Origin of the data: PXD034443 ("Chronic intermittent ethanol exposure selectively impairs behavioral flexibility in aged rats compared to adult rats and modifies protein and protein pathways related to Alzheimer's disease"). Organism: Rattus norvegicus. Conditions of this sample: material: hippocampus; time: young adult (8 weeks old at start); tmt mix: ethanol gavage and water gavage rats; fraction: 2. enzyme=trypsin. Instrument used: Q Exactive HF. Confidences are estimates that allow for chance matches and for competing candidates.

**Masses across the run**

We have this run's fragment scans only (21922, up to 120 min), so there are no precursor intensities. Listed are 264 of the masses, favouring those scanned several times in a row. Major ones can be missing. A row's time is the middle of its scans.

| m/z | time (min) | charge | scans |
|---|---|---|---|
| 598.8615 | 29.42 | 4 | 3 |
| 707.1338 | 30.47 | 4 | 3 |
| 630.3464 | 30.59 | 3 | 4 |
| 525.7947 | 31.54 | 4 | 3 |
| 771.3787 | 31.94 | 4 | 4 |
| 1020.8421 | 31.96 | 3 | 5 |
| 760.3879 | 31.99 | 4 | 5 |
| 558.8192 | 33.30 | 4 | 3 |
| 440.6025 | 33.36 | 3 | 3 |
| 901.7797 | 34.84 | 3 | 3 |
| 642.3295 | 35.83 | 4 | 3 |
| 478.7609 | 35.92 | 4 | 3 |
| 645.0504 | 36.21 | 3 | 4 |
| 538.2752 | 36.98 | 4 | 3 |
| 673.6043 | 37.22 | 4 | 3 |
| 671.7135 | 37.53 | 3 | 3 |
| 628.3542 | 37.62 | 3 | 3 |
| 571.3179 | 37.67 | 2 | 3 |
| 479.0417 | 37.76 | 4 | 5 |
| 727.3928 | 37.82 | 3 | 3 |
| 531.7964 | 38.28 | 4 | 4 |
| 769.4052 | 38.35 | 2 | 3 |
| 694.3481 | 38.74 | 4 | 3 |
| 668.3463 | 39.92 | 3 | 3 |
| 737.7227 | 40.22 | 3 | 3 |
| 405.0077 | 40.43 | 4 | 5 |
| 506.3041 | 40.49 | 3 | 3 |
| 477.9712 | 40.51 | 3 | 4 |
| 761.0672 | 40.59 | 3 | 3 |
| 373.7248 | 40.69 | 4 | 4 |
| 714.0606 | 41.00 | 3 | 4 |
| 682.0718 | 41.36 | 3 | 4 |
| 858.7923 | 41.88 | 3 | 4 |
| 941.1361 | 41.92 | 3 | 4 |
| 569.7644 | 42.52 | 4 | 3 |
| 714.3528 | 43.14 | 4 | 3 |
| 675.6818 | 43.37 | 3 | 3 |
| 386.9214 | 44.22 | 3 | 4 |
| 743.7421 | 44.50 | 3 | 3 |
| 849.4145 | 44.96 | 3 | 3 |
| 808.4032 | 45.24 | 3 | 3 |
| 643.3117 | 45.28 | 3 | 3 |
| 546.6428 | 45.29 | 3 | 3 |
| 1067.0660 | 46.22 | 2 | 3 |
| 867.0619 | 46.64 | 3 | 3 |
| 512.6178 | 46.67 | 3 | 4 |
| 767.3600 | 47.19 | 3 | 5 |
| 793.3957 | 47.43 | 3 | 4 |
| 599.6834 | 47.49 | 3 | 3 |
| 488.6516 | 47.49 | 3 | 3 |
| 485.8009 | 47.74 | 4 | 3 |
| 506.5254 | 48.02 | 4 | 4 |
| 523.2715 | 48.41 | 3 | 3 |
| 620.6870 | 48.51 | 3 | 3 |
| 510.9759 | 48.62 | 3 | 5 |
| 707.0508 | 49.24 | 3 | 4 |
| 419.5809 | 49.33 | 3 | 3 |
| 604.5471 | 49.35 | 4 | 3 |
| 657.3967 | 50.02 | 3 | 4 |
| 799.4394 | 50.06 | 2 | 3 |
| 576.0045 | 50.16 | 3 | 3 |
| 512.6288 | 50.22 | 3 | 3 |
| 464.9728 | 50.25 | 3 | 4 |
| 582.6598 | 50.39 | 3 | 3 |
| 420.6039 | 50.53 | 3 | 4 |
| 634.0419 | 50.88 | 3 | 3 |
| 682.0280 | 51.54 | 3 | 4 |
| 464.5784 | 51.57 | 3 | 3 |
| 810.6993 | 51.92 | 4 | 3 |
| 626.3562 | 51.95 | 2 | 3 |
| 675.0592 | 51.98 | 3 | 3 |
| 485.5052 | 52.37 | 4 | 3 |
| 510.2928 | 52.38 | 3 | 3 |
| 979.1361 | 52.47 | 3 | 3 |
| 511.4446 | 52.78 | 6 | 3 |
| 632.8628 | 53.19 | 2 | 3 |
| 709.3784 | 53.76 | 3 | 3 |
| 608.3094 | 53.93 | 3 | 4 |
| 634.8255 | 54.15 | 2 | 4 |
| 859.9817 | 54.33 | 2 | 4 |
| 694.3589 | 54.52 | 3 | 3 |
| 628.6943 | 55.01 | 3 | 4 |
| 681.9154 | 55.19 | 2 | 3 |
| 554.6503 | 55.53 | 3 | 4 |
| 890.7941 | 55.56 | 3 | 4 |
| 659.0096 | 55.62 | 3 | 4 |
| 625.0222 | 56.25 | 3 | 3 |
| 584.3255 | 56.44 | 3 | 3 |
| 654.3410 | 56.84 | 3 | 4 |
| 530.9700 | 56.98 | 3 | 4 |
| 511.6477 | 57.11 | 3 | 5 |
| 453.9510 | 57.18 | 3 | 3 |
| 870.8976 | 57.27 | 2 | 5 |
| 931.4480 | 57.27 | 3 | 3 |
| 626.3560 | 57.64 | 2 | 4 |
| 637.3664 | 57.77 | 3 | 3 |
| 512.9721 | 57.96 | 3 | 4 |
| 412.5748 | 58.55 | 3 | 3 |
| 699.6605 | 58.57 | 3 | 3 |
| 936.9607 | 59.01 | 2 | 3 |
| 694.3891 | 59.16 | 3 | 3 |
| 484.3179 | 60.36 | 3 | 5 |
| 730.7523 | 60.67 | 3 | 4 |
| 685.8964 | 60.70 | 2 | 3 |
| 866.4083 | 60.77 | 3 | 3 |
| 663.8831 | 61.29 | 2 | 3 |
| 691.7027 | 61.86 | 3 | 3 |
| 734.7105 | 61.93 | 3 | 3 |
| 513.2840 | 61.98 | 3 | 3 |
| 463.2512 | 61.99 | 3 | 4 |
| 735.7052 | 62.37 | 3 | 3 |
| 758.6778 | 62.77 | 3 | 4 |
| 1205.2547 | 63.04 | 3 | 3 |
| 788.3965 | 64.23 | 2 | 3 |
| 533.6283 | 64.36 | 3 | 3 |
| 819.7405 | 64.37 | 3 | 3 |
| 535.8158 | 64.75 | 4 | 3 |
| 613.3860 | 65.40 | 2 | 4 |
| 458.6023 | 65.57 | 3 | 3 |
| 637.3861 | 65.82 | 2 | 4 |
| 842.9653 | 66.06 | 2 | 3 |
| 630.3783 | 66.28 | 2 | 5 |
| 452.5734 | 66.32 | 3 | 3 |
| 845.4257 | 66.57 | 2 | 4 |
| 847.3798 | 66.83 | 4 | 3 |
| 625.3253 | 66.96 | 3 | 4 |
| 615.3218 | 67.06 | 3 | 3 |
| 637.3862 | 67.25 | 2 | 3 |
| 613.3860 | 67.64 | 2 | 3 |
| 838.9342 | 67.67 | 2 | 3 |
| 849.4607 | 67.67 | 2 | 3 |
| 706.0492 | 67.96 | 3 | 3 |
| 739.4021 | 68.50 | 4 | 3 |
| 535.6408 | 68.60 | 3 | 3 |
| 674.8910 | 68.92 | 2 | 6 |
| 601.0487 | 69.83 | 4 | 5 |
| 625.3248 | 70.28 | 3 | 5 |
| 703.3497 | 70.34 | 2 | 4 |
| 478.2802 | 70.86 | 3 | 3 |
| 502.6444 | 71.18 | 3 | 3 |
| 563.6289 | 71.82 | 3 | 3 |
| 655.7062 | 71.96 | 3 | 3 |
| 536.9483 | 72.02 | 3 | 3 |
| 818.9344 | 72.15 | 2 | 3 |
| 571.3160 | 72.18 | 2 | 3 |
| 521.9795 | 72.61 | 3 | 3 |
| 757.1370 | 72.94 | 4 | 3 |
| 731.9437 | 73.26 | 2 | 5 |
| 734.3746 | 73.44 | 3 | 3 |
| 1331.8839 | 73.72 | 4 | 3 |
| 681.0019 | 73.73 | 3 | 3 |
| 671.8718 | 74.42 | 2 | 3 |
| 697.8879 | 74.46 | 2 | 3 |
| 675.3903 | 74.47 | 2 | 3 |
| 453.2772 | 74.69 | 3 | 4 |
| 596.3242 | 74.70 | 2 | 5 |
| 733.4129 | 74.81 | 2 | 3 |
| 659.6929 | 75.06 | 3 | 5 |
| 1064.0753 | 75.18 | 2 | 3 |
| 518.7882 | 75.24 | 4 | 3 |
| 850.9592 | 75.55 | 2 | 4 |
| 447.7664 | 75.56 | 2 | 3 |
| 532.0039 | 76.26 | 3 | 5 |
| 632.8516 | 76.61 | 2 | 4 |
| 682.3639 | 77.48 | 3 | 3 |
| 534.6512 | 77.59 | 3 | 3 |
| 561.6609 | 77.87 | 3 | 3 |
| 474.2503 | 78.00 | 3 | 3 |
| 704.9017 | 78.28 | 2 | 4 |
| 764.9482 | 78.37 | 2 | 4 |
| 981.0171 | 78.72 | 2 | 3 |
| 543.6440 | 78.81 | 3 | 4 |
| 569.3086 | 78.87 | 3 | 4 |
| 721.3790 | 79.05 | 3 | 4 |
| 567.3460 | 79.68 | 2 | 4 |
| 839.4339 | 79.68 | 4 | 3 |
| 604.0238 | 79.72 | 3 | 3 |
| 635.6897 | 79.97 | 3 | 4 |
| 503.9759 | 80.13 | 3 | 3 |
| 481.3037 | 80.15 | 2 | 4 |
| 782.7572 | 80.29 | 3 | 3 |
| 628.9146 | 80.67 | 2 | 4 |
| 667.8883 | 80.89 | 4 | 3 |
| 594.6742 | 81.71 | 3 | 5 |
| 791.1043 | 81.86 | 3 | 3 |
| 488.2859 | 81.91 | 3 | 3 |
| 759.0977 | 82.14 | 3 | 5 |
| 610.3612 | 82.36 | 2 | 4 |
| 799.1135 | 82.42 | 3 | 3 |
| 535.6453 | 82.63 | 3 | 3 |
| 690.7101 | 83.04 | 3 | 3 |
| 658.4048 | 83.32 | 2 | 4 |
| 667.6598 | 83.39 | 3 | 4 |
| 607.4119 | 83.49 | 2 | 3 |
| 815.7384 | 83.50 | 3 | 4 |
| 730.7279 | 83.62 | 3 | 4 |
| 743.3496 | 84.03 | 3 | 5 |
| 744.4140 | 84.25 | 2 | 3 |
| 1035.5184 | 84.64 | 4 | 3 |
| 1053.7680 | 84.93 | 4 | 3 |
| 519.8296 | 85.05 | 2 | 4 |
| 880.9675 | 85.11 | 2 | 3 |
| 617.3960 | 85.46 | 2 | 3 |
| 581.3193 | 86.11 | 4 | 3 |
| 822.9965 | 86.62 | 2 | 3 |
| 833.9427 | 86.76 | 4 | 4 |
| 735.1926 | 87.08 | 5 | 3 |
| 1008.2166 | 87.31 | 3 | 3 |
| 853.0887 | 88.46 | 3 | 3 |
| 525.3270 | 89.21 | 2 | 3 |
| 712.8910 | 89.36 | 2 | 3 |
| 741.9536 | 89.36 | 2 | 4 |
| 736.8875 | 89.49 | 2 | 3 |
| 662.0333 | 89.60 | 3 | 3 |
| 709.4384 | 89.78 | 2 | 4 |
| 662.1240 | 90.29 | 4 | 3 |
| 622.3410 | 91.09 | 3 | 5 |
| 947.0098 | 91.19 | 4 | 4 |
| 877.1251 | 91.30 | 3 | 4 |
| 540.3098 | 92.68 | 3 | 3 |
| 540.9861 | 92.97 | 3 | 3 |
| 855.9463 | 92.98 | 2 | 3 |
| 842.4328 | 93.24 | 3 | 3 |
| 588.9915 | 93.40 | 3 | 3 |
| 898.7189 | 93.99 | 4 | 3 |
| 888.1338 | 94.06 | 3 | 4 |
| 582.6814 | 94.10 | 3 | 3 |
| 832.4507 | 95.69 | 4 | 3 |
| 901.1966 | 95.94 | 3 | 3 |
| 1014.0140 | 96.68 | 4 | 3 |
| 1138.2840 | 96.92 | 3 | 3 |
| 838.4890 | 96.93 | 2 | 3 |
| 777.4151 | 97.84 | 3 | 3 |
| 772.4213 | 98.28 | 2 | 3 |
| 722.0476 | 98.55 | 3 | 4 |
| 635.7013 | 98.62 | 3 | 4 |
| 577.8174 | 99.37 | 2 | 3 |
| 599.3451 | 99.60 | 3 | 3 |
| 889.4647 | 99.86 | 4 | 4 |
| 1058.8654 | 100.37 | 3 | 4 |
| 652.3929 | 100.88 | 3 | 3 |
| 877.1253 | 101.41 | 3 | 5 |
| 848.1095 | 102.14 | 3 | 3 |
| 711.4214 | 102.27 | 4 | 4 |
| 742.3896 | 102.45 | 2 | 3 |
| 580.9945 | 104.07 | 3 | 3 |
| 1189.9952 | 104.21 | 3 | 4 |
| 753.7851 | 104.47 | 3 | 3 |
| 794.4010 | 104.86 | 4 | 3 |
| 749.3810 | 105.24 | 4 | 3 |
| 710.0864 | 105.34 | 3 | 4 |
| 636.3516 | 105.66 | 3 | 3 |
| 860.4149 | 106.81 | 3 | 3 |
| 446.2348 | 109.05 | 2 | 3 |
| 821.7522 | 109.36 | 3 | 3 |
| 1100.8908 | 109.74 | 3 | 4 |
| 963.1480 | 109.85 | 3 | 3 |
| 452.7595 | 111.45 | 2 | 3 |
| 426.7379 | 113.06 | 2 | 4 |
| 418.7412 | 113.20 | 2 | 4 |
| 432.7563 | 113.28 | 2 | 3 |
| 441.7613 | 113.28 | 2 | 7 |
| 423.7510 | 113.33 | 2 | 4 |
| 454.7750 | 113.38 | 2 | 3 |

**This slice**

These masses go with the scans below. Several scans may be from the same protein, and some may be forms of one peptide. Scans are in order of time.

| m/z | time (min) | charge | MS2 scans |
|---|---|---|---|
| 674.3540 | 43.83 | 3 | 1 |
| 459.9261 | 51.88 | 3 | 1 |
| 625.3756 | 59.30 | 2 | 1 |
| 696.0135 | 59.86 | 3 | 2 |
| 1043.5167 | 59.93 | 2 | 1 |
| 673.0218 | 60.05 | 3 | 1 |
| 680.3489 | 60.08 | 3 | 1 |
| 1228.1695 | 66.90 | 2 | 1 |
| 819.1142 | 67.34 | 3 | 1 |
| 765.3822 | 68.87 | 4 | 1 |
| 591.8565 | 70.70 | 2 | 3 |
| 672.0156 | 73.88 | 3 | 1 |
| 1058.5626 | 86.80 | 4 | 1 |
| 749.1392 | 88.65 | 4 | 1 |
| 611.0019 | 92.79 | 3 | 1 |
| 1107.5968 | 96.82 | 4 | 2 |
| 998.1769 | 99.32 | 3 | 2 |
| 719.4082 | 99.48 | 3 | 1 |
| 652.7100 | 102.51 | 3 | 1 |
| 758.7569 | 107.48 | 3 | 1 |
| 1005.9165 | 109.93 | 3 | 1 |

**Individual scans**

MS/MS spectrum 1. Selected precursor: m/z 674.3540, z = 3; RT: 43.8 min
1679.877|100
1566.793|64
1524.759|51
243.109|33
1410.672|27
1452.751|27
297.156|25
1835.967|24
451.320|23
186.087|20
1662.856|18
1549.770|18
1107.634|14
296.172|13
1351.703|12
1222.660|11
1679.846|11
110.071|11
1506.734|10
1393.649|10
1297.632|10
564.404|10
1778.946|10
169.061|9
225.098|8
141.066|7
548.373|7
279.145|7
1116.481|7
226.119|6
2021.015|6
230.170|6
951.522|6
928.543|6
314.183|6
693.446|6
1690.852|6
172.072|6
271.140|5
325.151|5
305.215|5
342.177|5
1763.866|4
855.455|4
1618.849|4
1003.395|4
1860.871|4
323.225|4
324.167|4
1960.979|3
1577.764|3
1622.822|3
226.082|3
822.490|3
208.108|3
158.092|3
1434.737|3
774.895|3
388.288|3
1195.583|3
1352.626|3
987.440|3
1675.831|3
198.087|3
Call: ANGVLNTEDREEEIK(+304.21)
Conf.: 99%
Source protein: ERC protein 2 (Erc2, Q8K3M6)
What each peak is: [(158.09, "a2"), (169.06, "b2-17"), (172.07, "NG internal"), (186.09, "b2"), (225.10, "b3-18"), (226.08, "b3-17"), (243.11, "b3"), (271.14, "NGV internal"), (305.22, "whole tag"), (314.18, "a4"), (324.17, "b4-18"), (325.15, "b4-17"), (342.18, "b4"), (451.32, "y1"), (564.40, "y2"), (693.45, "y3"), (774.90, "y10-18^2+"), (822.49, "y4"), (1107.63, "y6"), (1222.66, "y7"), (1351.70, "y8"), (1434.74, "y9-18"), (1452.75, "y9"), (1549.77, "y10-17"), (1566.79, "y10"), (1662.86, "y11-17"), (1679.88, "y11"), (1778.95, "y12"), (1835.97, "y13")]

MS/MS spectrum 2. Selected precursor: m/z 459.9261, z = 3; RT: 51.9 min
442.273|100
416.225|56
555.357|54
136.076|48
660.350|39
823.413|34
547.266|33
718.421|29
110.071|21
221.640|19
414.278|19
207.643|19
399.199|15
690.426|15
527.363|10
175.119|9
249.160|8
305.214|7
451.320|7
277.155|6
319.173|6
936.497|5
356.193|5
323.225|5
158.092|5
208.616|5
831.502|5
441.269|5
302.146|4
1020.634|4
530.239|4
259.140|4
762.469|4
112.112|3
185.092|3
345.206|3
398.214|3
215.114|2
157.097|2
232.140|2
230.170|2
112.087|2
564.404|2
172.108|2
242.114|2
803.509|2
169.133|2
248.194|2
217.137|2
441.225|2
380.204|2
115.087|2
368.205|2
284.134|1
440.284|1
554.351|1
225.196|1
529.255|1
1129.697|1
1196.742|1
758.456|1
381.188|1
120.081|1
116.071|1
Call: (+304.21)-HIYLMPSGR
Conf.: 99%
Source protein: Aspartate aminotransferase, cytoplasmic (Got1, P13221)
What each peak is: [(110.07, "H immonium"), (112.09, "R-17 immonium"), (136.08, "Y immonium"), (157.10, "PS-28 internal"), (158.09, "y1-17"), (175.12, "y1"), (185.09, "PS internal"), (208.62, "y4^2+"), (215.11, "y2-17"), (221.64, "b1^2+"), (232.14, "y2"), (242.11, "PSG internal"), (249.16, "IY-28 internal"), (277.16, "IY internal"), (302.15, "y3-17"), (305.21, "whole tag"), (319.17, "y3"), (398.21, "y4-18"), (399.20, "y4-17"), (414.28, "a1"), (416.23, "y4"), (442.27, "b1"), (527.36, "a2"), (529.26, "y5-18"), (530.24, "y5-17"), (547.27, "y5"), (555.36, "b2"), (660.35, "y6"), (690.43, "a3"), (718.42, "b3"), (803.51, "a4"), (823.41, "y7"), (831.50, "b4"), (936.50, "y8")]

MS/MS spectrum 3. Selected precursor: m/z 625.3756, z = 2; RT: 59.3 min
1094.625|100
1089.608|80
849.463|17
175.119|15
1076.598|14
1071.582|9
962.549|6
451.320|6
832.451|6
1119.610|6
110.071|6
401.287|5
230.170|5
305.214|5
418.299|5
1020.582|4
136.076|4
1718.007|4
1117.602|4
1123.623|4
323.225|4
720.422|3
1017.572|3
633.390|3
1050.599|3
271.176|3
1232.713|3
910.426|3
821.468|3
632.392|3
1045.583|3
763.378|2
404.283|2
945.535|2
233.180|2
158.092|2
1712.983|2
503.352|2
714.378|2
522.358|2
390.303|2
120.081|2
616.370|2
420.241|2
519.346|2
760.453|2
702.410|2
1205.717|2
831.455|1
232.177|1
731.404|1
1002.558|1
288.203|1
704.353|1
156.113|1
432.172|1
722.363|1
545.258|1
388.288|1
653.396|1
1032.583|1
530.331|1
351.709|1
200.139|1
Call: (+304.21)-LTNSEIIR
Conf.: 99%
Source protein: BMP/retinoic acid-inducible neural-specific protein 1 (Brinp1, Q925T8)
What each peak is: [(158.09, "y1-17"), (175.12, "y1"), (271.18, "y2-17"), (288.20, "y2"), (305.21, "whole tag"), (390.30, "a1"), (401.29, "y3"), (418.30, "b1"), (432.17, "TNSE internal"), (519.35, "b2"), (530.33, "y4"), (616.37, "prec-18^2+"), (633.39, "b3"), (702.41, "b4-18"), (714.38, "y6-17"), (720.42, "b4"), (731.40, "y6"), (821.47, "a5"), (831.46, "b5-18"), (832.45, "y7"), (849.46, "b5"), (962.55, "b6")]

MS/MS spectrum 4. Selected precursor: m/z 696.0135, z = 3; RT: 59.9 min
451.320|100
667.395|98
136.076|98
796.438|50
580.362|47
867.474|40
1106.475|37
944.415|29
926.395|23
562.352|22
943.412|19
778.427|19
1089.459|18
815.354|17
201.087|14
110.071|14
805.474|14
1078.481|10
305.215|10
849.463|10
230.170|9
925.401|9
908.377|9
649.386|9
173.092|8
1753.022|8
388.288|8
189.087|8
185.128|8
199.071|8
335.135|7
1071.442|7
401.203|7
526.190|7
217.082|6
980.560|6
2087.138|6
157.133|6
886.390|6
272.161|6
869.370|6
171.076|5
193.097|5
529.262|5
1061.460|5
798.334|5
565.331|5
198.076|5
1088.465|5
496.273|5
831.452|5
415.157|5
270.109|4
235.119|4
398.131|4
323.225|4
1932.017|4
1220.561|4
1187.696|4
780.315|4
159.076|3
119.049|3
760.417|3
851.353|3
Call: TGLEQGNDAGYLAESEK(+304.21)
Conf.: 99%
Source protein: Trifunctional enzyme subunit alpha, mitochondrial (Hadha, Q64428)
What each peak is: [(136.08, "Y immonium"), (157.13, "LA-28 internal"), (159.08, "b2"), (173.09, "AE-28 internal"), (185.13, "LA internal"), (189.09, "ES-28 internal"), (199.07, "ES-18 internal"), (201.09, "AE internal"), (217.08, "ES internal"), (272.16, "b3"), (305.22, "whole tag"), (401.20, "b4"), (415.16, "QGND internal"), (451.32, "y1"), (529.26, "b5"), (562.35, "y2-18"), (580.36, "y2"), (649.39, "y3-18"), (667.40, "y3"), (778.43, "y4-18"), (796.44, "y4"), (798.33, "b8-17"), (815.35, "b8"), (849.46, "y5-18"), (867.47, "y5"), (869.37, "b9-17"), (886.39, "b9"), (925.40, "b10-18"), (943.41, "b10"), (980.56, "y6"), (1078.48, "a11"), (1088.47, "b11-18"), (1089.46, "b11-17"), (1106.48, "b11")]

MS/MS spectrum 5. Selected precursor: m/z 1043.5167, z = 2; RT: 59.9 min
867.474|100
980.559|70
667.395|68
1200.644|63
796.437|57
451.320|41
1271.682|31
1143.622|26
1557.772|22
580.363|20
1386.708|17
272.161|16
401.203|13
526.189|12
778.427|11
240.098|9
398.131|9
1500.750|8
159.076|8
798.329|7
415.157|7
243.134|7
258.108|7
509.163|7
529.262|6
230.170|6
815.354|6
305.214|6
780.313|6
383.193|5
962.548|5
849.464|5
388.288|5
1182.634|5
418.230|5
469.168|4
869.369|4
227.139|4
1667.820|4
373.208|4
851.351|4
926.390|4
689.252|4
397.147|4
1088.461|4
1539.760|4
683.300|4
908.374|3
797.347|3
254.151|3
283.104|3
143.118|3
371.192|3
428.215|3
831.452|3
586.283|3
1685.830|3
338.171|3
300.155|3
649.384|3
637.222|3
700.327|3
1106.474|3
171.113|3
The same neutral mass as scan 4, at another charge and at about the same time. Recurring here: that scan's b8, b11, y1, y2, y3, y4, y5 and y6.
Call: TGLEQGNDAGYLAESEK(+304.21)
Conf.: 99%
Source protein: Trifunctional enzyme subunit alpha, mitochondrial (Hadha, Q64428)
What each peak is: [(143.12, "GL-28 internal"), (159.08, "b2"), (171.11, "GL internal"), (240.10, "EQ-18 internal"), (243.13, "LE internal"), (254.15, "b3-18"), (258.11, "EQ internal"), (272.16, "b3"), (300.16, "GLE internal"), (305.21, "whole tag"), (371.19, "LEQ internal"), (373.21, "a4"), (383.19, "b4-18"), (401.20, "b4"), (415.16, "QGND internal"), (428.22, "GLEQ internal"), (451.32, "y1"), (529.26, "b5"), (580.36, "y2"), (586.28, "b6"), (649.38, "y3-18"), (667.40, "y3"), (683.30, "b7-17"), (700.33, "b7"), (778.43, "y4-18"), (796.44, "y4"), (797.35, "b8-18"), (798.33, "b8-17"), (815.35, "b8"), (849.46, "y5-18"), (867.47, "y5"), (869.37, "b9-17"), (926.39, "b10-17"), (962.55, "y6-18"), (980.56, "y6"), (1088.46, "b11-18"), (1106.47, "b11"), (1143.62, "y7"), (1182.63, "y8-18"), (1200.64, "y8"), (1271.68, "y9"), (1386.71, "y10"), (1500.75, "y11"), (1539.76, "y12-18"), (1557.77, "y12"), (1667.82, "y13-18"), (1685.83, "y13")]

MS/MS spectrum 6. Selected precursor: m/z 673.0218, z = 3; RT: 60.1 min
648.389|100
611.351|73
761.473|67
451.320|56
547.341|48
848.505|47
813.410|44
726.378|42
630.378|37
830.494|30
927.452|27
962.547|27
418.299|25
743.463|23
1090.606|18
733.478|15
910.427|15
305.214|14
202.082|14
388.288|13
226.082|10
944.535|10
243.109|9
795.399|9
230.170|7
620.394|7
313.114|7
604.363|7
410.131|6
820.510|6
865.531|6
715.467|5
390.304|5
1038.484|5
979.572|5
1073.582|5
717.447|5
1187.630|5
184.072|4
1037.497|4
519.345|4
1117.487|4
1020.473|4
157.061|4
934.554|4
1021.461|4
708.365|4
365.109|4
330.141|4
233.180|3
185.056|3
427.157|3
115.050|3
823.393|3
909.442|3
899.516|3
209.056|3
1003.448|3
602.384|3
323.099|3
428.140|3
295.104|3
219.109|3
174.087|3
Call: (+304.21)-LETLSNQNSDC(+57.02)K(+304.21)
Conf.: 99%
Source protein: ERC protein 2 (Erc2, Q8K3M6)
What each peak is: [(174.09, "SN-28 internal"), (184.07, "SN-18 internal"), (202.08, "SN internal"), (243.11, "NQ internal"), (305.21, "whole tag"), (330.14, "SNQ internal"), (390.30, "a1"), (418.30, "b1"), (451.32, "y1"), (519.35, "a2"), (547.34, "b2"), (611.35, "y2"), (620.39, "a3"), (630.38, "b3-18"), (648.39, "b3"), (708.37, "y3-18"), (726.38, "y3"), (733.48, "a4"), (743.46, "b4-18"), (761.47, "b4"), (795.40, "y4-18"), (813.41, "y4"), (820.51, "a5"), (830.49, "b5-18"), (848.51, "b5"), (909.44, "y5-18"), (910.43, "y5-17"), (927.45, "y5"), (934.55, "a6"), (944.54, "b6-18"), (962.55, "b6"), (1037.50, "y6-18"), (1038.48, "y6-17"), (1073.58, "b7-17"), (1090.61, "b7"), (1187.63, "b8-17")]

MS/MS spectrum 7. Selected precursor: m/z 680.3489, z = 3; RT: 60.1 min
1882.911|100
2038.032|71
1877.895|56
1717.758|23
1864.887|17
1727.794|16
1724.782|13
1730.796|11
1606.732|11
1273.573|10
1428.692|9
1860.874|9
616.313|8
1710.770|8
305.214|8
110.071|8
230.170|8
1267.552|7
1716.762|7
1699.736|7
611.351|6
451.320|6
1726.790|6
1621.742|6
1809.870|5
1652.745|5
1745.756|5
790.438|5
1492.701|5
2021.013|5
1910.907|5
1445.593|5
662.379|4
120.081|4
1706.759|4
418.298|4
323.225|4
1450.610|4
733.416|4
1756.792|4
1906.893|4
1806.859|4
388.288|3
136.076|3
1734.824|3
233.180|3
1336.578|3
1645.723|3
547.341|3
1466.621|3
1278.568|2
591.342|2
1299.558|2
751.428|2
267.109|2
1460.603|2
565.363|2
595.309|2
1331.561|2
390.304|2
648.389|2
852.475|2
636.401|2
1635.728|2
Call: (+304.21)-LETLSNQNSDC(+57.02)K(+304.21) with a sodium ion in place of a proton (+21.982 Da) (unlocalised)
Conf.: 40%
Source protein: ERC protein 2 (Erc2, Q8K3M6), if the peptide is right
What each peak is: [(305.21, "whole tag"), (390.30, "a1"), (418.30, "b1"), (451.32, "y1"), (547.34, "b2"), (611.35, "y2"), (648.39, "b3"), (1278.57, "y8"), (1428.69, "b10"), (1492.70, "y10"), (1621.74, "y11")]

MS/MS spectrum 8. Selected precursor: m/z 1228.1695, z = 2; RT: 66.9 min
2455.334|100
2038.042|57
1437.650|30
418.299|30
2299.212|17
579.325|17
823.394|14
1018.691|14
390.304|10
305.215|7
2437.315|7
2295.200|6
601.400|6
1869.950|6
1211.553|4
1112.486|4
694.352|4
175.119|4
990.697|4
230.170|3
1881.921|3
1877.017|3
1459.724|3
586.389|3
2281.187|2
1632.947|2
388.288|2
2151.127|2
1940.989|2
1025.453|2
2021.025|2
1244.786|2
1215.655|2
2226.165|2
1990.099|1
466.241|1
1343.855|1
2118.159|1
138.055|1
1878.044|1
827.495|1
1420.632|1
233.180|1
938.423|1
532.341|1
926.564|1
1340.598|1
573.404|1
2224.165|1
Call: (+304.21)-LPAK(+304.21)PEVSSDEDIQYR
Conf.: 99%
Source protein: Trifunctional enzyme subunit alpha, mitochondrial (Hadha, Q64428)
What each peak is: [(175.12, "y1"), (305.22, "whole tag"), (390.30, "a1"), (418.30, "b1"), (466.24, "y3"), (579.33, "y4"), (586.39, "b3"), (601.40, "PAK(+304.21) internal"), (694.35, "y5"), (823.39, "y6"), (827.50, "PAK(+304.21)PE internal"), (926.56, "PAK(+304.21)PEV internal"), (938.42, "y7"), (990.70, "a4"), (1018.69, "b4"), (1025.45, "y8"), (1112.49, "y9"), (1211.55, "y10"), (1244.79, "b6"), (1340.60, "y11"), (1343.86, "b7"), (1420.63, "y12-17"), (1437.65, "y12"), (1632.95, "b10"), (1869.95, "y13"), (1877.02, "b12"), (1940.99, "y14"), (1990.10, "b13"), (2021.03, "y15-17"), (2038.04, "y15"), (2118.16, "b14"), (2455.33, "prec")]

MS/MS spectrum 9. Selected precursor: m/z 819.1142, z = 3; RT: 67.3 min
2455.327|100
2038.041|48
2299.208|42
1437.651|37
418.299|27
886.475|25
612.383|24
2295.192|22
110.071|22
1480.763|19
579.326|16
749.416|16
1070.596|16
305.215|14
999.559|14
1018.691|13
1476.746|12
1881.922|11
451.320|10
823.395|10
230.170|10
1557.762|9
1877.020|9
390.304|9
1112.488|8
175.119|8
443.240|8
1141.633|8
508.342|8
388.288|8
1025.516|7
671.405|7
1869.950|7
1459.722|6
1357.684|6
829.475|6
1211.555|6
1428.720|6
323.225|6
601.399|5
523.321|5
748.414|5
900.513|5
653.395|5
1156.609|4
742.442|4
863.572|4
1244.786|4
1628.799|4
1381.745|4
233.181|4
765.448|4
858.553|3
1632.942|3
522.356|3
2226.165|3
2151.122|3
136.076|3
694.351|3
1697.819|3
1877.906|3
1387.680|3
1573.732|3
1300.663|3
Same neutral mass as scan 8, in a different charge state and at about the same time. Shared peaks include that scan's y4, y5, y6, y9, y10, y12, y13 and y15.
Call: (+304.21)-LPAK(+304.21)PEVSSDEDIQYR
Conf.: 99%
Source protein: Trifunctional enzyme subunit alpha, mitochondrial (Hadha, Q64428)
What each peak is: [(136.08, "Y immonium"), (175.12, "y1"), (305.22, "whole tag"), (390.30, "a1"), (418.30, "b1"), (579.33, "y4"), (601.40, "PAK(+304.21) internal"), (694.35, "y5"), (823.40, "y6"), (1018.69, "b4"), (1112.49, "y9"), (1211.56, "y10"), (1244.79, "b6"), (1437.65, "y12"), (1632.94, "b10"), (1869.95, "y13"), (1877.02, "b12"), (2038.04, "y15"), (2455.33, "prec")]
Probable co-eluting peptide: (+304.21)-AFPEHLAAC(+57.02)GAEASAYGK(+304.21) [z=3] - y1 451.32, y2 508.34, b2 523.32, y3 671.41, y4 742.44, b4 749.42, y5 829.48, b5 886.48, y6 900.51, b6 999.56, b7 1070.60, b8 1141.63, y12 1459.72

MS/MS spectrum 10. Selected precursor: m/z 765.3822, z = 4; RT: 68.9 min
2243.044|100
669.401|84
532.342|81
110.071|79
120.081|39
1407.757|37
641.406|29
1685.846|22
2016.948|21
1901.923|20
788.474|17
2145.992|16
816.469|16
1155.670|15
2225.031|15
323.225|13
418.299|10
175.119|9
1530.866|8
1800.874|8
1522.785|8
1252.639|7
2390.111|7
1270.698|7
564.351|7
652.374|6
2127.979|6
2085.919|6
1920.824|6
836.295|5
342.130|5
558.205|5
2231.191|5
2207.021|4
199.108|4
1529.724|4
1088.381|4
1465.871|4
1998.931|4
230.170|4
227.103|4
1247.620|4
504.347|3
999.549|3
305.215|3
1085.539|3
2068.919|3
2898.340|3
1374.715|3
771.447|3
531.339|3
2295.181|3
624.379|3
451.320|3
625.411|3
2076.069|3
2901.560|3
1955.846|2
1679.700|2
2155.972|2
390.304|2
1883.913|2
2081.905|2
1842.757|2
Call: unidentified

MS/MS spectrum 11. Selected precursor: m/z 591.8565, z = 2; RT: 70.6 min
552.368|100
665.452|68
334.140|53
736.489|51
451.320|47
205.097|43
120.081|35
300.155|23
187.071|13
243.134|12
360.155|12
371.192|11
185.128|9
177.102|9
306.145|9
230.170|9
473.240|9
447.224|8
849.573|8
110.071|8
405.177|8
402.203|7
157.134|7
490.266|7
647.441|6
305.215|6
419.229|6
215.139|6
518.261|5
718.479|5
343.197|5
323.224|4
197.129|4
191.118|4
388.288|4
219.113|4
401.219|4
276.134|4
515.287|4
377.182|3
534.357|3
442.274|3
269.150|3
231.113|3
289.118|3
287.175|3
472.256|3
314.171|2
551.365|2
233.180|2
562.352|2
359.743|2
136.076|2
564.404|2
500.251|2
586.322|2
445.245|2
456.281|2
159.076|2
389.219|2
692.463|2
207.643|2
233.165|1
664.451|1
Call: FGELALTK(+304.21)
Conf.: 99%
Source protein: Trifunctional enzyme subunit alpha, mitochondrial (Hadha, Q64428)
What each peak is: [(120.08, "F immonium"), (157.13, "LA-28 internal"), (159.08, "GE-28 internal"), (177.10, "a2"), (185.13, "LA internal"), (187.07, "GE internal"), (197.13, "LT-18 internal"), (205.10, "b2"), (215.14, "LT internal"), (243.13, "EL internal"), (300.16, "GEL internal"), (305.22, "whole tag"), (306.15, "a3"), (314.17, "ELA internal"), (334.14, "b3"), (359.74, "y4-18^2+"), (371.19, "GELA internal"), (419.23, "a4"), (447.22, "b4"), (451.32, "y1"), (490.27, "a5"), (500.25, "b5-18"), (518.26, "b5"), (534.36, "y2-18"), (552.37, "y2"), (647.44, "y3-18"), (665.45, "y3"), (718.48, "y4-18"), (736.49, "y4"), (849.57, "y5")]

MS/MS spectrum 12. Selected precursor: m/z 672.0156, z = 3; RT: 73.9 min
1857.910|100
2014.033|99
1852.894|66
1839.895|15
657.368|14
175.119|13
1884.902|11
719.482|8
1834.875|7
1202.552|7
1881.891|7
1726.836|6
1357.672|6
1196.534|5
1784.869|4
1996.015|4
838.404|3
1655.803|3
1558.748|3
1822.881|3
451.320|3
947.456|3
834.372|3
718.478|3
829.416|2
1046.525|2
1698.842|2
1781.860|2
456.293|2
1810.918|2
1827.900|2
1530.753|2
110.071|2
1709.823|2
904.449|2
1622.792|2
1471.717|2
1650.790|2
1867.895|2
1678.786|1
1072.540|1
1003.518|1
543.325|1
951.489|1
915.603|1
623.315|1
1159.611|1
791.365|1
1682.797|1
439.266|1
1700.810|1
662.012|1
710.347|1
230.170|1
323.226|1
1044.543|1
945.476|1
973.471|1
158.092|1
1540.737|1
Call: unknown

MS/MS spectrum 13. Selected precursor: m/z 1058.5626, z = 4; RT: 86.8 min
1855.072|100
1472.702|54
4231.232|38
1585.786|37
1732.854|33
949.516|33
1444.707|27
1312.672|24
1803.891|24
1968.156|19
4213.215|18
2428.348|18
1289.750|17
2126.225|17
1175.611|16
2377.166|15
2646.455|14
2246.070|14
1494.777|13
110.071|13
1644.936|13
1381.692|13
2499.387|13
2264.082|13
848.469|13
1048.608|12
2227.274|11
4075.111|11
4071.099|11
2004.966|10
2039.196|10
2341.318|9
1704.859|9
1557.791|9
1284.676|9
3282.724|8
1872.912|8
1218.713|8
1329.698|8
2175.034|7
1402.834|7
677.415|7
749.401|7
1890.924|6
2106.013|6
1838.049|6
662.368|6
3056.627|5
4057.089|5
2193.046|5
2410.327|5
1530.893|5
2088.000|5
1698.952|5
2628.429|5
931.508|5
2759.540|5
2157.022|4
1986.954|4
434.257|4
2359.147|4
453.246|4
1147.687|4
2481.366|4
Call: (+304.21)-EVESVTPEHC(+57.02)IFASNTSALPINQIAAVSQRPEK(+304.21)
Conf.: 99%
Source protein: Trifunctional enzyme subunit alpha, mitochondrial (Hadha, Q64428)
What each peak is: [(110.07, "H immonium"), (434.26, "b1"), (453.25, "PINQ internal"), (662.37, "b3"), (677.42, "y3"), (749.40, "b4"), (848.47, "b5"), (931.51, "b6-18"), (949.52, "b6"), (1048.61, "y6"), (1175.61, "b8"), (1218.71, "y8"), (1284.68, "a9"), (1289.75, "y9"), (1312.67, "b9"), (1402.83, "y10"), (1444.71, "a10"), (1472.70, "b10"), (1530.89, "y11"), (1557.79, "a11"), (1585.79, "b11"), (1644.94, "y12"), (1704.86, "a12"), (1732.85, "b12"), (1803.89, "b13"), (1838.05, "y14-17"), (1855.07, "y14"), (1872.91, "b14-18"), (1890.92, "b14"), (1968.16, "y15"), (1986.95, "b15-18"), (2004.97, "b15"), (2039.20, "y16"), (2088.00, "b16-18"), (2106.01, "b16"), (2126.23, "y17"), (2175.03, "b17-18"), (2193.05, "b17"), (2227.27, "y18"), (2246.07, "b18-18"), (2264.08, "b18"), (2341.32, "y19"), (2359.15, "b19-18"), (2377.17, "b19"), (2410.33, "y20-18"), (2428.35, "y20"), (2481.37, "y21-18"), (2499.39, "y21"), (2628.43, "y22-18"), (2646.46, "y22"), (2759.54, "y23"), (3056.63, "y25"), (3282.72, "y27"), (4231.23, "prec")]

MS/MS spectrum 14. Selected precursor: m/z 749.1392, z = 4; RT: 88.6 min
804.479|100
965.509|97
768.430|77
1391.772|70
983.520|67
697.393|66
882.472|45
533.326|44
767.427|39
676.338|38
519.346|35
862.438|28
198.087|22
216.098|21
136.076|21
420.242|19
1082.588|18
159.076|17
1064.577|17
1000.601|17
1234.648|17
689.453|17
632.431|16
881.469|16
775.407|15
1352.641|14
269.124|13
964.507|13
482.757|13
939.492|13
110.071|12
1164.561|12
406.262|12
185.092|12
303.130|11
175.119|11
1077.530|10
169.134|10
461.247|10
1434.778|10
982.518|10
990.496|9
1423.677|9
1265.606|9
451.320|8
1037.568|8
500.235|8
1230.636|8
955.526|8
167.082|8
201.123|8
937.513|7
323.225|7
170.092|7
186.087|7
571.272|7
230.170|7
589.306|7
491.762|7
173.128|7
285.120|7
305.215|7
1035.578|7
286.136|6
Call: (+304.21)-TLLGDPVPSLSDAASTSSQSVSQSQAR
Conf.: 99%
Source protein: ArfGAP with FG repeats 2 (Agfg2, A0A8I5ZV55)
What each peak is: [(175.12, "y1"), (285.12, "SSQ-18 internal"), (303.13, "SSQ internal"), (305.22, "whole tag"), (406.26, "b1"), (461.25, "y4"), (500.24, "PSLSD internal"), (519.35, "b2"), (571.27, "PSLSDA internal"), (589.31, "y5"), (632.43, "b3"), (676.34, "y6"), (689.45, "b4"), (775.41, "y7"), (804.48, "b5"), (862.44, "y8"), (990.50, "y9"), (1000.60, "b7"), (1077.53, "y10"), (1164.56, "y11"), (1265.61, "y12"), (1352.64, "y13"), (1423.68, "y14")]

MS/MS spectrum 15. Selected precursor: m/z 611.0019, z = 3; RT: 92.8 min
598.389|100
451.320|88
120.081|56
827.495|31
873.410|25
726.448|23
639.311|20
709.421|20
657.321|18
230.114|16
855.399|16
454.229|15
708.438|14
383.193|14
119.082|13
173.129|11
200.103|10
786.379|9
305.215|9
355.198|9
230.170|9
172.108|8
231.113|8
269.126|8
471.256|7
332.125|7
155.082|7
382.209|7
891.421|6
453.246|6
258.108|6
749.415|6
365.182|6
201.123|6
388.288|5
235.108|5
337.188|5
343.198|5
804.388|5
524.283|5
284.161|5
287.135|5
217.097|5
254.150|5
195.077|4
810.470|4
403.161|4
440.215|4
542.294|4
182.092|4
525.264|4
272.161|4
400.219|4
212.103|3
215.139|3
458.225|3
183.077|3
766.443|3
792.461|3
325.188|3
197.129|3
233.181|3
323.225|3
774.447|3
Call: QASLAADFSITQFK(+304.21)
Conf.: 99%
Source protein: Phospholipid-transporting ATPase (Atp9a, A0A8I6GI47)
What each peak is: [(120.08, "F immonium"), (172.11, "a2"), (173.13, "SL-28 internal"), (182.09, "b2-18"), (183.08, "b2-17"), (197.13, "IT-18 internal"), (200.10, "b2"), (201.12, "SL internal"), (212.10, "TQ-18 internal"), (215.14, "IT internal"), (217.10, "FS-18 internal"), (230.11, "TQ internal"), (235.11, "FS internal"), (254.15, "ASL-18 internal"), (258.11, "AAD internal"), (269.13, "b3-18"), (272.16, "ASL internal"), (287.14, "b3"), (305.22, "whole tag"), (325.19, "ITQ-18 internal"), (343.20, "ITQ internal"), (382.21, "b4-18"), (383.19, "b4-17"), (400.22, "b4"), (451.32, "y1"), (453.25, "b5-18"), (454.23, "b5-17"), (471.26, "b5"), (524.28, "b6-18"), (525.26, "b6-17"), (542.29, "b6"), (598.39, "y2"), (639.31, "b7-18"), (657.32, "b7"), (708.44, "y3-18"), (709.42, "y3-17"), (726.45, "y3"), (786.38, "b8-18"), (804.39, "b8"), (810.47, "y4-17"), (827.50, "y4"), (873.41, "b9-18"), (891.42, "b9")]

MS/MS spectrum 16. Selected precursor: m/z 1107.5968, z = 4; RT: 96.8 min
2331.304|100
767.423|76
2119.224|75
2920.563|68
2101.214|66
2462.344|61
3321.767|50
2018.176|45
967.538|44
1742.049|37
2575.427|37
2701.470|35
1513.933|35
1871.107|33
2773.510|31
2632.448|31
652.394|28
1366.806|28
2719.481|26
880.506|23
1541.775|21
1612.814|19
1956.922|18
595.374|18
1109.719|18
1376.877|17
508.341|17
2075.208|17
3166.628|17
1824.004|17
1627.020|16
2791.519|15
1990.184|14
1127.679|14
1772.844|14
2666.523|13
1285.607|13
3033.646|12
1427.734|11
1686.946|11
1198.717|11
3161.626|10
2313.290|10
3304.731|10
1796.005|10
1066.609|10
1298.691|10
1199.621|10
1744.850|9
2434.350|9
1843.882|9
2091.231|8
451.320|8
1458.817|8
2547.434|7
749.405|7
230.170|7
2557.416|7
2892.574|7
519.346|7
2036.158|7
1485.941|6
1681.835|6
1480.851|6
Call: (+304.21)-TIGTK(+304.21)PVAHIDQFTPDMLGSAELAEEVSLN(+0.98)GSGK(+304.21) isolated at M+1
Conf.: 90%
Source protein: T-complex protein 1 subunit delta (Cct4, Q7TPB1)
What each peak is: [(451.32, "y1"), (508.34, "y2"), (519.35, "b2"), (595.37, "y3"), (652.39, "y4"), (749.41, "y5-18"), (767.42, "y5"), (880.51, "y6"), (967.54, "y7"), (1066.61, "y8"), (1109.72, "b5"), (1376.88, "b8"), (1485.94, "a9"), (1513.93, "b9"), (1627.02, "b10"), (1742.05, "b11"), (2313.29, "b16-17"), (2557.42, "b18-17"), (2701.47, "b20-17")]

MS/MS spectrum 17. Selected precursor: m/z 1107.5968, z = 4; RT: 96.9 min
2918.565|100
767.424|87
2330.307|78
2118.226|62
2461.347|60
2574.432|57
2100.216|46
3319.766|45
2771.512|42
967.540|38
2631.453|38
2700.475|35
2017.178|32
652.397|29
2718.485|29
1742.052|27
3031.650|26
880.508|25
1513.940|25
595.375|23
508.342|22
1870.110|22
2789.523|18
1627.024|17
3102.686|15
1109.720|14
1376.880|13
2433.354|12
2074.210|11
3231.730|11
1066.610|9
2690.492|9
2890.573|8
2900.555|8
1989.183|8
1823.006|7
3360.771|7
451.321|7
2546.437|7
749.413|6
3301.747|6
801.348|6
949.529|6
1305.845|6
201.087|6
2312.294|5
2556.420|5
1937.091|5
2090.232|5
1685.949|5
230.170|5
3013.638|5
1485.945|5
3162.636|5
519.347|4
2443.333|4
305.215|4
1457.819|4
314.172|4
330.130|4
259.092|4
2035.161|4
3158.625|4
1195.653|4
Call: (+304.21)-TIGTK(+304.21)PVAHIDQFTPDMLGSAELAEEVSLN(+0.98)GSGK(+304.21) isolated at M+1
Conf.: 90%
Source protein: T-complex protein 1 subunit delta (Cct4, Q7TPB1)
What each peak is: [(201.09, "AE internal"), (259.09, "EE internal"), (305.22, "whole tag"), (314.17, "AEL internal"), (330.13, "AEE internal"), (451.32, "y1"), (508.34, "y2"), (519.35, "b2"), (595.38, "y3"), (652.40, "y4"), (749.41, "y5-18"), (767.42, "y5"), (880.51, "y6"), (949.53, "y7-18"), (967.54, "y7"), (1066.61, "y8"), (1109.72, "b5"), (1195.65, "y9"), (1305.85, "b7"), (1376.88, "b8"), (1485.95, "a9"), (1513.94, "b9"), (1627.02, "b10"), (1742.05, "b11"), (1870.11, "b12"), (1989.18, "a13"), (2017.18, "b13"), (2090.23, "a14"), (2100.22, "b14-18"), (2118.23, "b14"), (2312.29, "b16-18"), (2330.31, "b16"), (2433.35, "a17"), (2443.33, "b17-18"), (2461.35, "b17"), (2546.44, "a18"), (2556.42, "b18-18"), (2574.43, "b18"), (2631.45, "b19"), (2690.49, "a20"), (2700.48, "b20-18"), (2718.49, "b20"), (2771.51, "b21-18"), (2789.52, "b21"), (2890.57, "a22"), (2900.56, "b22-18"), (2918.57, "b22"), (3013.64, "b23-18"), (3031.65, "b23"), (3102.69, "b24"), (3231.73, "b25"), (3360.77, "b26")]

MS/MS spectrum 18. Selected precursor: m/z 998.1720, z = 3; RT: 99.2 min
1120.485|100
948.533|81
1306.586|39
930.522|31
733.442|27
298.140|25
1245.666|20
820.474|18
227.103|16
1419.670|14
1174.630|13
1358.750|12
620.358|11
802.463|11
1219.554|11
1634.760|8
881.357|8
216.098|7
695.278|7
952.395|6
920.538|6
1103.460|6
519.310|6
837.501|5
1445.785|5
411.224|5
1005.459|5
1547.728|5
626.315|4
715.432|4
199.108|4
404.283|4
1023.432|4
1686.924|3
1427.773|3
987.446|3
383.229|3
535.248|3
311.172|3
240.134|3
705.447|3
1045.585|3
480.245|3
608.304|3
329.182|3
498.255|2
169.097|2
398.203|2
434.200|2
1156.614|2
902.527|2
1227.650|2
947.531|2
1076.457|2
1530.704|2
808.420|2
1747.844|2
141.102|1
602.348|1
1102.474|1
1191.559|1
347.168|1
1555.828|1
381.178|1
Call: (+304.21)-VDTLSQPEALSQISVPAAWC(+57.02)TSGRD
Conf.: 99%
Source protein: N-terminal EF-hand calcium-binding protein 2 (Necab2, F1LQY6)
What each peak is: [(141.10, "PA-28 internal"), (169.10, "PA internal"), (199.11, "PE-28 internal"), (216.10, "SQ internal"), (227.10, "PE internal"), (240.13, "PAA internal"), (298.14, "PEA internal"), (311.17, "LSQ-18 internal"), (329.18, "LSQ internal"), (347.17, "y3"), (404.28, "b1"), (411.22, "PEAL internal"), (434.20, "y4"), (498.26, "PEALS internal"), (519.31, "b2"), (535.25, "y5"), (602.35, "b3-18"), (620.36, "b3"), (626.32, "PEALSQ internal"), (695.28, "y6"), (705.45, "a4"), (715.43, "b4-18"), (733.44, "b4"), (802.46, "b5-18"), (820.47, "b5"), (881.36, "y7"), (920.54, "a6"), (930.52, "b6-18"), (948.53, "b6"), (952.40, "y8"), (1023.43, "y9"), (1045.59, "b7"), (1102.47, "y10-18"), (1103.46, "y10-17"), (1120.49, "y10"), (1156.61, "b8-18"), (1174.63, "b8"), (1219.55, "y11"), (1227.65, "b9-18"), (1245.67, "b9"), (1306.59, "y12"), (1358.75, "b10"), (1419.67, "y13"), (1427.77, "b11-18"), (1445.79, "b11"), (1530.70, "y14-17"), (1547.73, "y14"), (1555.83, "b12-18"), (1634.76, "y15"), (1686.92, "b13"), (1747.84, "y16")]

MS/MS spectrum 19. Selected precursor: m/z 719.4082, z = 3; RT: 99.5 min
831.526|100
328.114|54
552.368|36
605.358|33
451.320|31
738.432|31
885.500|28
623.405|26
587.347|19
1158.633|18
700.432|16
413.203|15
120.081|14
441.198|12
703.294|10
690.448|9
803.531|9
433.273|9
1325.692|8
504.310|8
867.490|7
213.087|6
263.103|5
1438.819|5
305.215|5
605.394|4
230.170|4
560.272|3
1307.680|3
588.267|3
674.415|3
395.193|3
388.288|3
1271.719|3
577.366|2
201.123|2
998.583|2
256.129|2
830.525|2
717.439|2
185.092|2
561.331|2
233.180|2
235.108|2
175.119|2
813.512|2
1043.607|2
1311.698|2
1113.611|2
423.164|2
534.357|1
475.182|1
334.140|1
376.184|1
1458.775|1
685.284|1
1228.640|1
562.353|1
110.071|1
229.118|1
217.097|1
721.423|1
Call: (+304.21)-QATLIPDDIFDATK(+304.21)
Conf.: 99%
Source protein: Leucine rich repeat containing 40 (Lrrc40, A0A8I6GL58)
What each peak is: [(120.08, "F immonium"), (185.09, "PD-28 internal"), (201.12, "DI-28 internal"), (213.09, "PD internal"), (229.12, "DI internal"), (235.11, "FD-28 internal"), (263.10, "FD internal"), (305.22, "whole tag"), (328.11, "PDD internal"), (334.14, "FDA internal"), (376.18, "DIF internal"), (433.27, "b1"), (441.20, "IPDD internal"), (451.32, "y1"), (504.31, "b2"), (534.36, "y2-18"), (552.37, "y2"), (577.37, "a3"), (587.35, "b3-18"), (588.27, "PDDIF internal"), (605.36, "b3"), (605.39, "y3-18"), (623.41, "y3"), (700.43, "b4-18"), (703.29, "PDDIFD internal"), (738.43, "y4"), (803.53, "a5"), (813.51, "b5-18"), (831.53, "b5"), (867.49, "y5-18"), (885.50, "y5"), (998.58, "y6"), (1043.61, "b7"), (1113.61, "y7"), (1158.63, "b8"), (1228.64, "y8"), (1271.72, "b9"), (1307.68, "y9-18"), (1325.69, "y9")]

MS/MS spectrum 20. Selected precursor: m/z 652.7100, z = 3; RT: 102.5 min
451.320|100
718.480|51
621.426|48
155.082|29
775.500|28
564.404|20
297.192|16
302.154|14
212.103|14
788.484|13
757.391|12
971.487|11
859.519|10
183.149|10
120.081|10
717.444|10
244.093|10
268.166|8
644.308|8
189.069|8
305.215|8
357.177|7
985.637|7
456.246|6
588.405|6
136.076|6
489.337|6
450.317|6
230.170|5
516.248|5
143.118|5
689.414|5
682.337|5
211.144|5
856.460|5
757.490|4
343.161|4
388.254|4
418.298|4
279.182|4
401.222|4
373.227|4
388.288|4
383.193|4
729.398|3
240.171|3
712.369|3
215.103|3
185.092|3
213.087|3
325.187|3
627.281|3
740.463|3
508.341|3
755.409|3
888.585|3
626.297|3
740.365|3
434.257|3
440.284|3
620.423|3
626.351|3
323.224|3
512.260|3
Call: MGLVDQLVDPLGPGIK(+304.21)
Conf.: 99%
Source protein: Trifunctional enzyme subunit alpha, mitochondrial (Hadha, Q64428)
What each peak is: [(155.08, "GP internal"), (183.15, "PL-28 internal"), (185.09, "DP-28 internal"), (189.07, "b2"), (211.14, "PL internal"), (212.10, "GPG internal"), (213.09, "DP internal"), (215.10, "VD internal"), (244.09, "DQ internal"), (268.17, "PLG internal"), (302.15, "b3"), (305.22, "whole tag"), (325.19, "LGPG internal"), (343.16, "VDQ internal"), (357.18, "DQL internal"), (373.23, "a4"), (383.19, "DPLG internal"), (388.25, "y5^2+"), (401.22, "b4"), (451.32, "y1"), (456.25, "LVDQ internal"), (516.25, "b5"), (564.40, "y2"), (621.43, "y3"), (626.30, "b6-18"), (627.28, "b6-17"), (644.31, "b6"), (718.48, "y4"), (729.40, "a7"), (740.37, "b7-17"), (757.39, "b7"), (775.50, "y5"), (856.46, "b8"), (888.59, "y6"), (971.49, "b9"), (985.64, "y7")]

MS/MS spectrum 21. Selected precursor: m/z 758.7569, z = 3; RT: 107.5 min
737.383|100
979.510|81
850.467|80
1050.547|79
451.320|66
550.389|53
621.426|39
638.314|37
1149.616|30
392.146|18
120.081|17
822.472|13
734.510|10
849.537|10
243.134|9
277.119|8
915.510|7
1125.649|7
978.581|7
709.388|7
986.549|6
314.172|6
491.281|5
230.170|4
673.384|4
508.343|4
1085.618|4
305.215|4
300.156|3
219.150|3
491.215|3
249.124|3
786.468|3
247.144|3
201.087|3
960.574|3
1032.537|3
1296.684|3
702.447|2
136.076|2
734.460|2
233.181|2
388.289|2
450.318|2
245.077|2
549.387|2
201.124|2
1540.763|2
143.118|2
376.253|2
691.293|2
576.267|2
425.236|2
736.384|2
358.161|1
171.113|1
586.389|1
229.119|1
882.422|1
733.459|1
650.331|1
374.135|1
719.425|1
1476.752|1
Call: (+304.21)-ADM(+15.99)VIEAVFEDLAVK(+304.21)
Conf.: 99%
Source protein: Trifunctional enzyme subunit alpha, mitochondrial (Hadha, Q64428)
What each peak is: [(120.08, "F immonium"), (143.12, "AV-28 internal"), (171.11, "AV internal"), (201.09, "EA internal"), (201.12, "DL-28 internal"), (219.15, "VF-28 internal"), (229.12, "DL internal"), (243.13, "IE internal"), (245.08, "ED internal"), (247.14, "VF internal"), (249.12, "FE-28 internal"), (277.12, "FE internal"), (300.16, "EAV internal"), (305.22, "whole tag"), (314.17, "IEA internal"), (358.16, "EDL internal"), (374.14, "FED-18 internal"), (376.25, "b1"), (392.15, "FED internal"), (451.32, "y1"), (491.22, "VFED internal"), (491.28, "b2"), (550.39, "y2"), (621.43, "y3"), (638.31, "b3"), (673.38, "b4-64"), (709.39, "a4"), (734.51, "y4"), (737.38, "b4"), (786.47, "b5-64"), (822.47, "a5"), (849.54, "y5"), (850.47, "b5"), (915.51, "b6-64"), (960.57, "y6-18"), (978.58, "y6"), (979.51, "b6"), (986.55, "b7-64"), (1032.54, "b7-18"), (1050.55, "b7"), (1085.62, "b8-64"), (1125.65, "y7"), (1149.62, "b8"), (1296.68, "b9"), (1476.75, "b11-64"), (1540.76, "b11")]

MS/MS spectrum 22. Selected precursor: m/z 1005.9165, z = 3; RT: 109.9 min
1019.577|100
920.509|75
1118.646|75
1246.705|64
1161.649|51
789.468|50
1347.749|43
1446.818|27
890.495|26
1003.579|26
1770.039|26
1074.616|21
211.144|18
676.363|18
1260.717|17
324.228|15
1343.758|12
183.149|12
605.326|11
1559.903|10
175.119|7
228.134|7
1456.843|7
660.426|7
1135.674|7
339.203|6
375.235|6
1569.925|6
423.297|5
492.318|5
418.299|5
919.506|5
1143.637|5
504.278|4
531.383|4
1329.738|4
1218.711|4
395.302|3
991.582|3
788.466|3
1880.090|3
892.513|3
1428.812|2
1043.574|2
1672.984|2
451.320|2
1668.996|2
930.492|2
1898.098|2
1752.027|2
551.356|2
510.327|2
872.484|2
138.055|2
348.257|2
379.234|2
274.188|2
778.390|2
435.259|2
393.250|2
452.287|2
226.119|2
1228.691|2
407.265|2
Call: (+304.21)-ILEEMVVQPLLVSVSALTLATETVR
Conf.: 99%
Source protein: T-complex protein 1 subunit delta (Cct4, Q7TPB1)
What each peak is: [(175.12, "y1"), (183.15, "PL-28 internal"), (211.14, "PL internal"), (226.12, "QP internal"), (228.13, "VQ internal"), (274.19, "y2"), (324.23, "PLL internal"), (339.20, "QPL internal"), (375.24, "y3"), (418.30, "b1"), (423.30, "PLLV internal"), (452.29, "QPLL internal"), (504.28, "y4"), (510.33, "PLLVS internal"), (531.38, "b2"), (605.33, "y5"), (660.43, "b3"), (676.36, "y6"), (789.47, "b4"), (872.48, "y8-18"), (890.50, "y8"), (892.51, "a5"), (920.51, "b5"), (991.58, "a6"), (1003.58, "y9"), (1019.58, "b6"), (1074.62, "y10"), (1118.65, "b7"), (1143.64, "y11-18"), (1161.65, "y11"), (1218.71, "a8"), (1228.69, "b8-18"), (1246.71, "b8"), (1260.72, "y12"), (1329.74, "y13-18"), (1343.76, "b9"), (1347.75, "y13"), (1428.81, "y14-18"), (1446.82, "y14"), (1456.84, "b10"), (1559.90, "y15"), (1569.93, "b11"), (1669.00, "b12"), (1672.98, "y16"), (1752.03, "y17-18"), (1770.04, "y17"), (1880.09, "y18-18"), (1898.10, "y18")]

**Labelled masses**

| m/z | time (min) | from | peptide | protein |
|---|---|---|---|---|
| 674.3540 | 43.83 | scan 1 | ANGVLNTEDREEEIK(+304.21) | Erc2 |
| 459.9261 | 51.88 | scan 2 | (+304.21)-HIYLMPSGR | Got1 |
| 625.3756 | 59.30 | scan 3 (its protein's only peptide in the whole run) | (+304.21)-LTNSEIIR | Brinp1 (rests on one peptide) |
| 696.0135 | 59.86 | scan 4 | TGLEQGNDAGYLAESEK(+304.21) | Hadha |
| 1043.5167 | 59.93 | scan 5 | TGLEQGNDAGYLAESEK(+304.21) | Hadha |
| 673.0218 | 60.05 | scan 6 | (+304.21)-LETLSNQNSDC(+57.02)K(+304.21) | Erc2 |
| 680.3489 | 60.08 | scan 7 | (+304.21)-LETLSNQNSDC(+57.02)K(+304.21), carrying a sodium ion in place of a proton (+21.982 Da) at an undetermined site (only a guess) | Erc2, if the peptide is right |
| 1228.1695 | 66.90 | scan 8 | (+304.21)-LPAK(+304.21)PEVSSDEDIQYR | Hadha |
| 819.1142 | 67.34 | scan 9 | (+304.21)-LPAK(+304.21)PEVSSDEDIQYR | Hadha |
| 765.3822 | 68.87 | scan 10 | unknown | - |
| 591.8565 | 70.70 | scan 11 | FGELALTK(+304.21) | Hadha |
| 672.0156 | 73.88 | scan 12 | unknown | - |
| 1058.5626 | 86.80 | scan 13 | (+304.21)-EVESVTPEHC(+57.02)IFASNTSALPINQIAAVSQRPEK(+304.21) | Hadha |
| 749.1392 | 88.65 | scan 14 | (+304.21)-TLLGDPVPSLSDAASTSSQSVSQSQAR | Agfg2 |
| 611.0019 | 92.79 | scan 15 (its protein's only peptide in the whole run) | QASLAADFSITQFK(+304.21) | Atp9a (rests on one peptide) |
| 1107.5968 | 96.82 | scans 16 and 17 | (+304.21)-TIGTK(+304.21)PVAHIDQFTPDMLGSAELAEEVSLN(+0.98)GSGK(+304.21) isolated at M+1 | Cct4 |
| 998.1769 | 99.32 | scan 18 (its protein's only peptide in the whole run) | (+304.21)-VDTLSQPEALSQISVPAAWC(+57.02)TSGRD | Necab2 (rests on one peptide) |
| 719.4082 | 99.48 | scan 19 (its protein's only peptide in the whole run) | (+304.21)-QATLIPDDIFDATK(+304.21) | Lrrc40 (rests on one peptide) |
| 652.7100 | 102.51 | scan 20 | MGLVDQLVDPLGPGIK(+304.21) | Hadha |
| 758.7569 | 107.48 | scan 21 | (+304.21)-ADM(+15.99)VIEAVFEDLAVK(+304.21) | Hadha |
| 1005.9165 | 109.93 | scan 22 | (+304.21)-ILEEMVVQPLLVSVSALTLATETVR | Cct4 |

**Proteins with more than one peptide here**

- Scans 1 and 6: 2 peptides of ERC protein 2 (Erc2, Q8K3M6). These scans cover residues 406-420 and 457-468 of its 957 residues. Scan 7 may belong here too.
- Scans 4, 5, 8, 9, 11, 13, 20 and 21: 6 peptides of Trifunctional enzyme subunit alpha, mitochondrial (Hadha, Q64428). These scans cover residues 215-230, 310-334, 441-455, 461-493 and 661-676 of its 763 residues.
- Scans 16, 17 and 22: 2 peptides of T-complex protein 1 subunit delta (Cct4, Q7TPB1). These scans cover residues 339-372 and 503-527 of its 539 residues.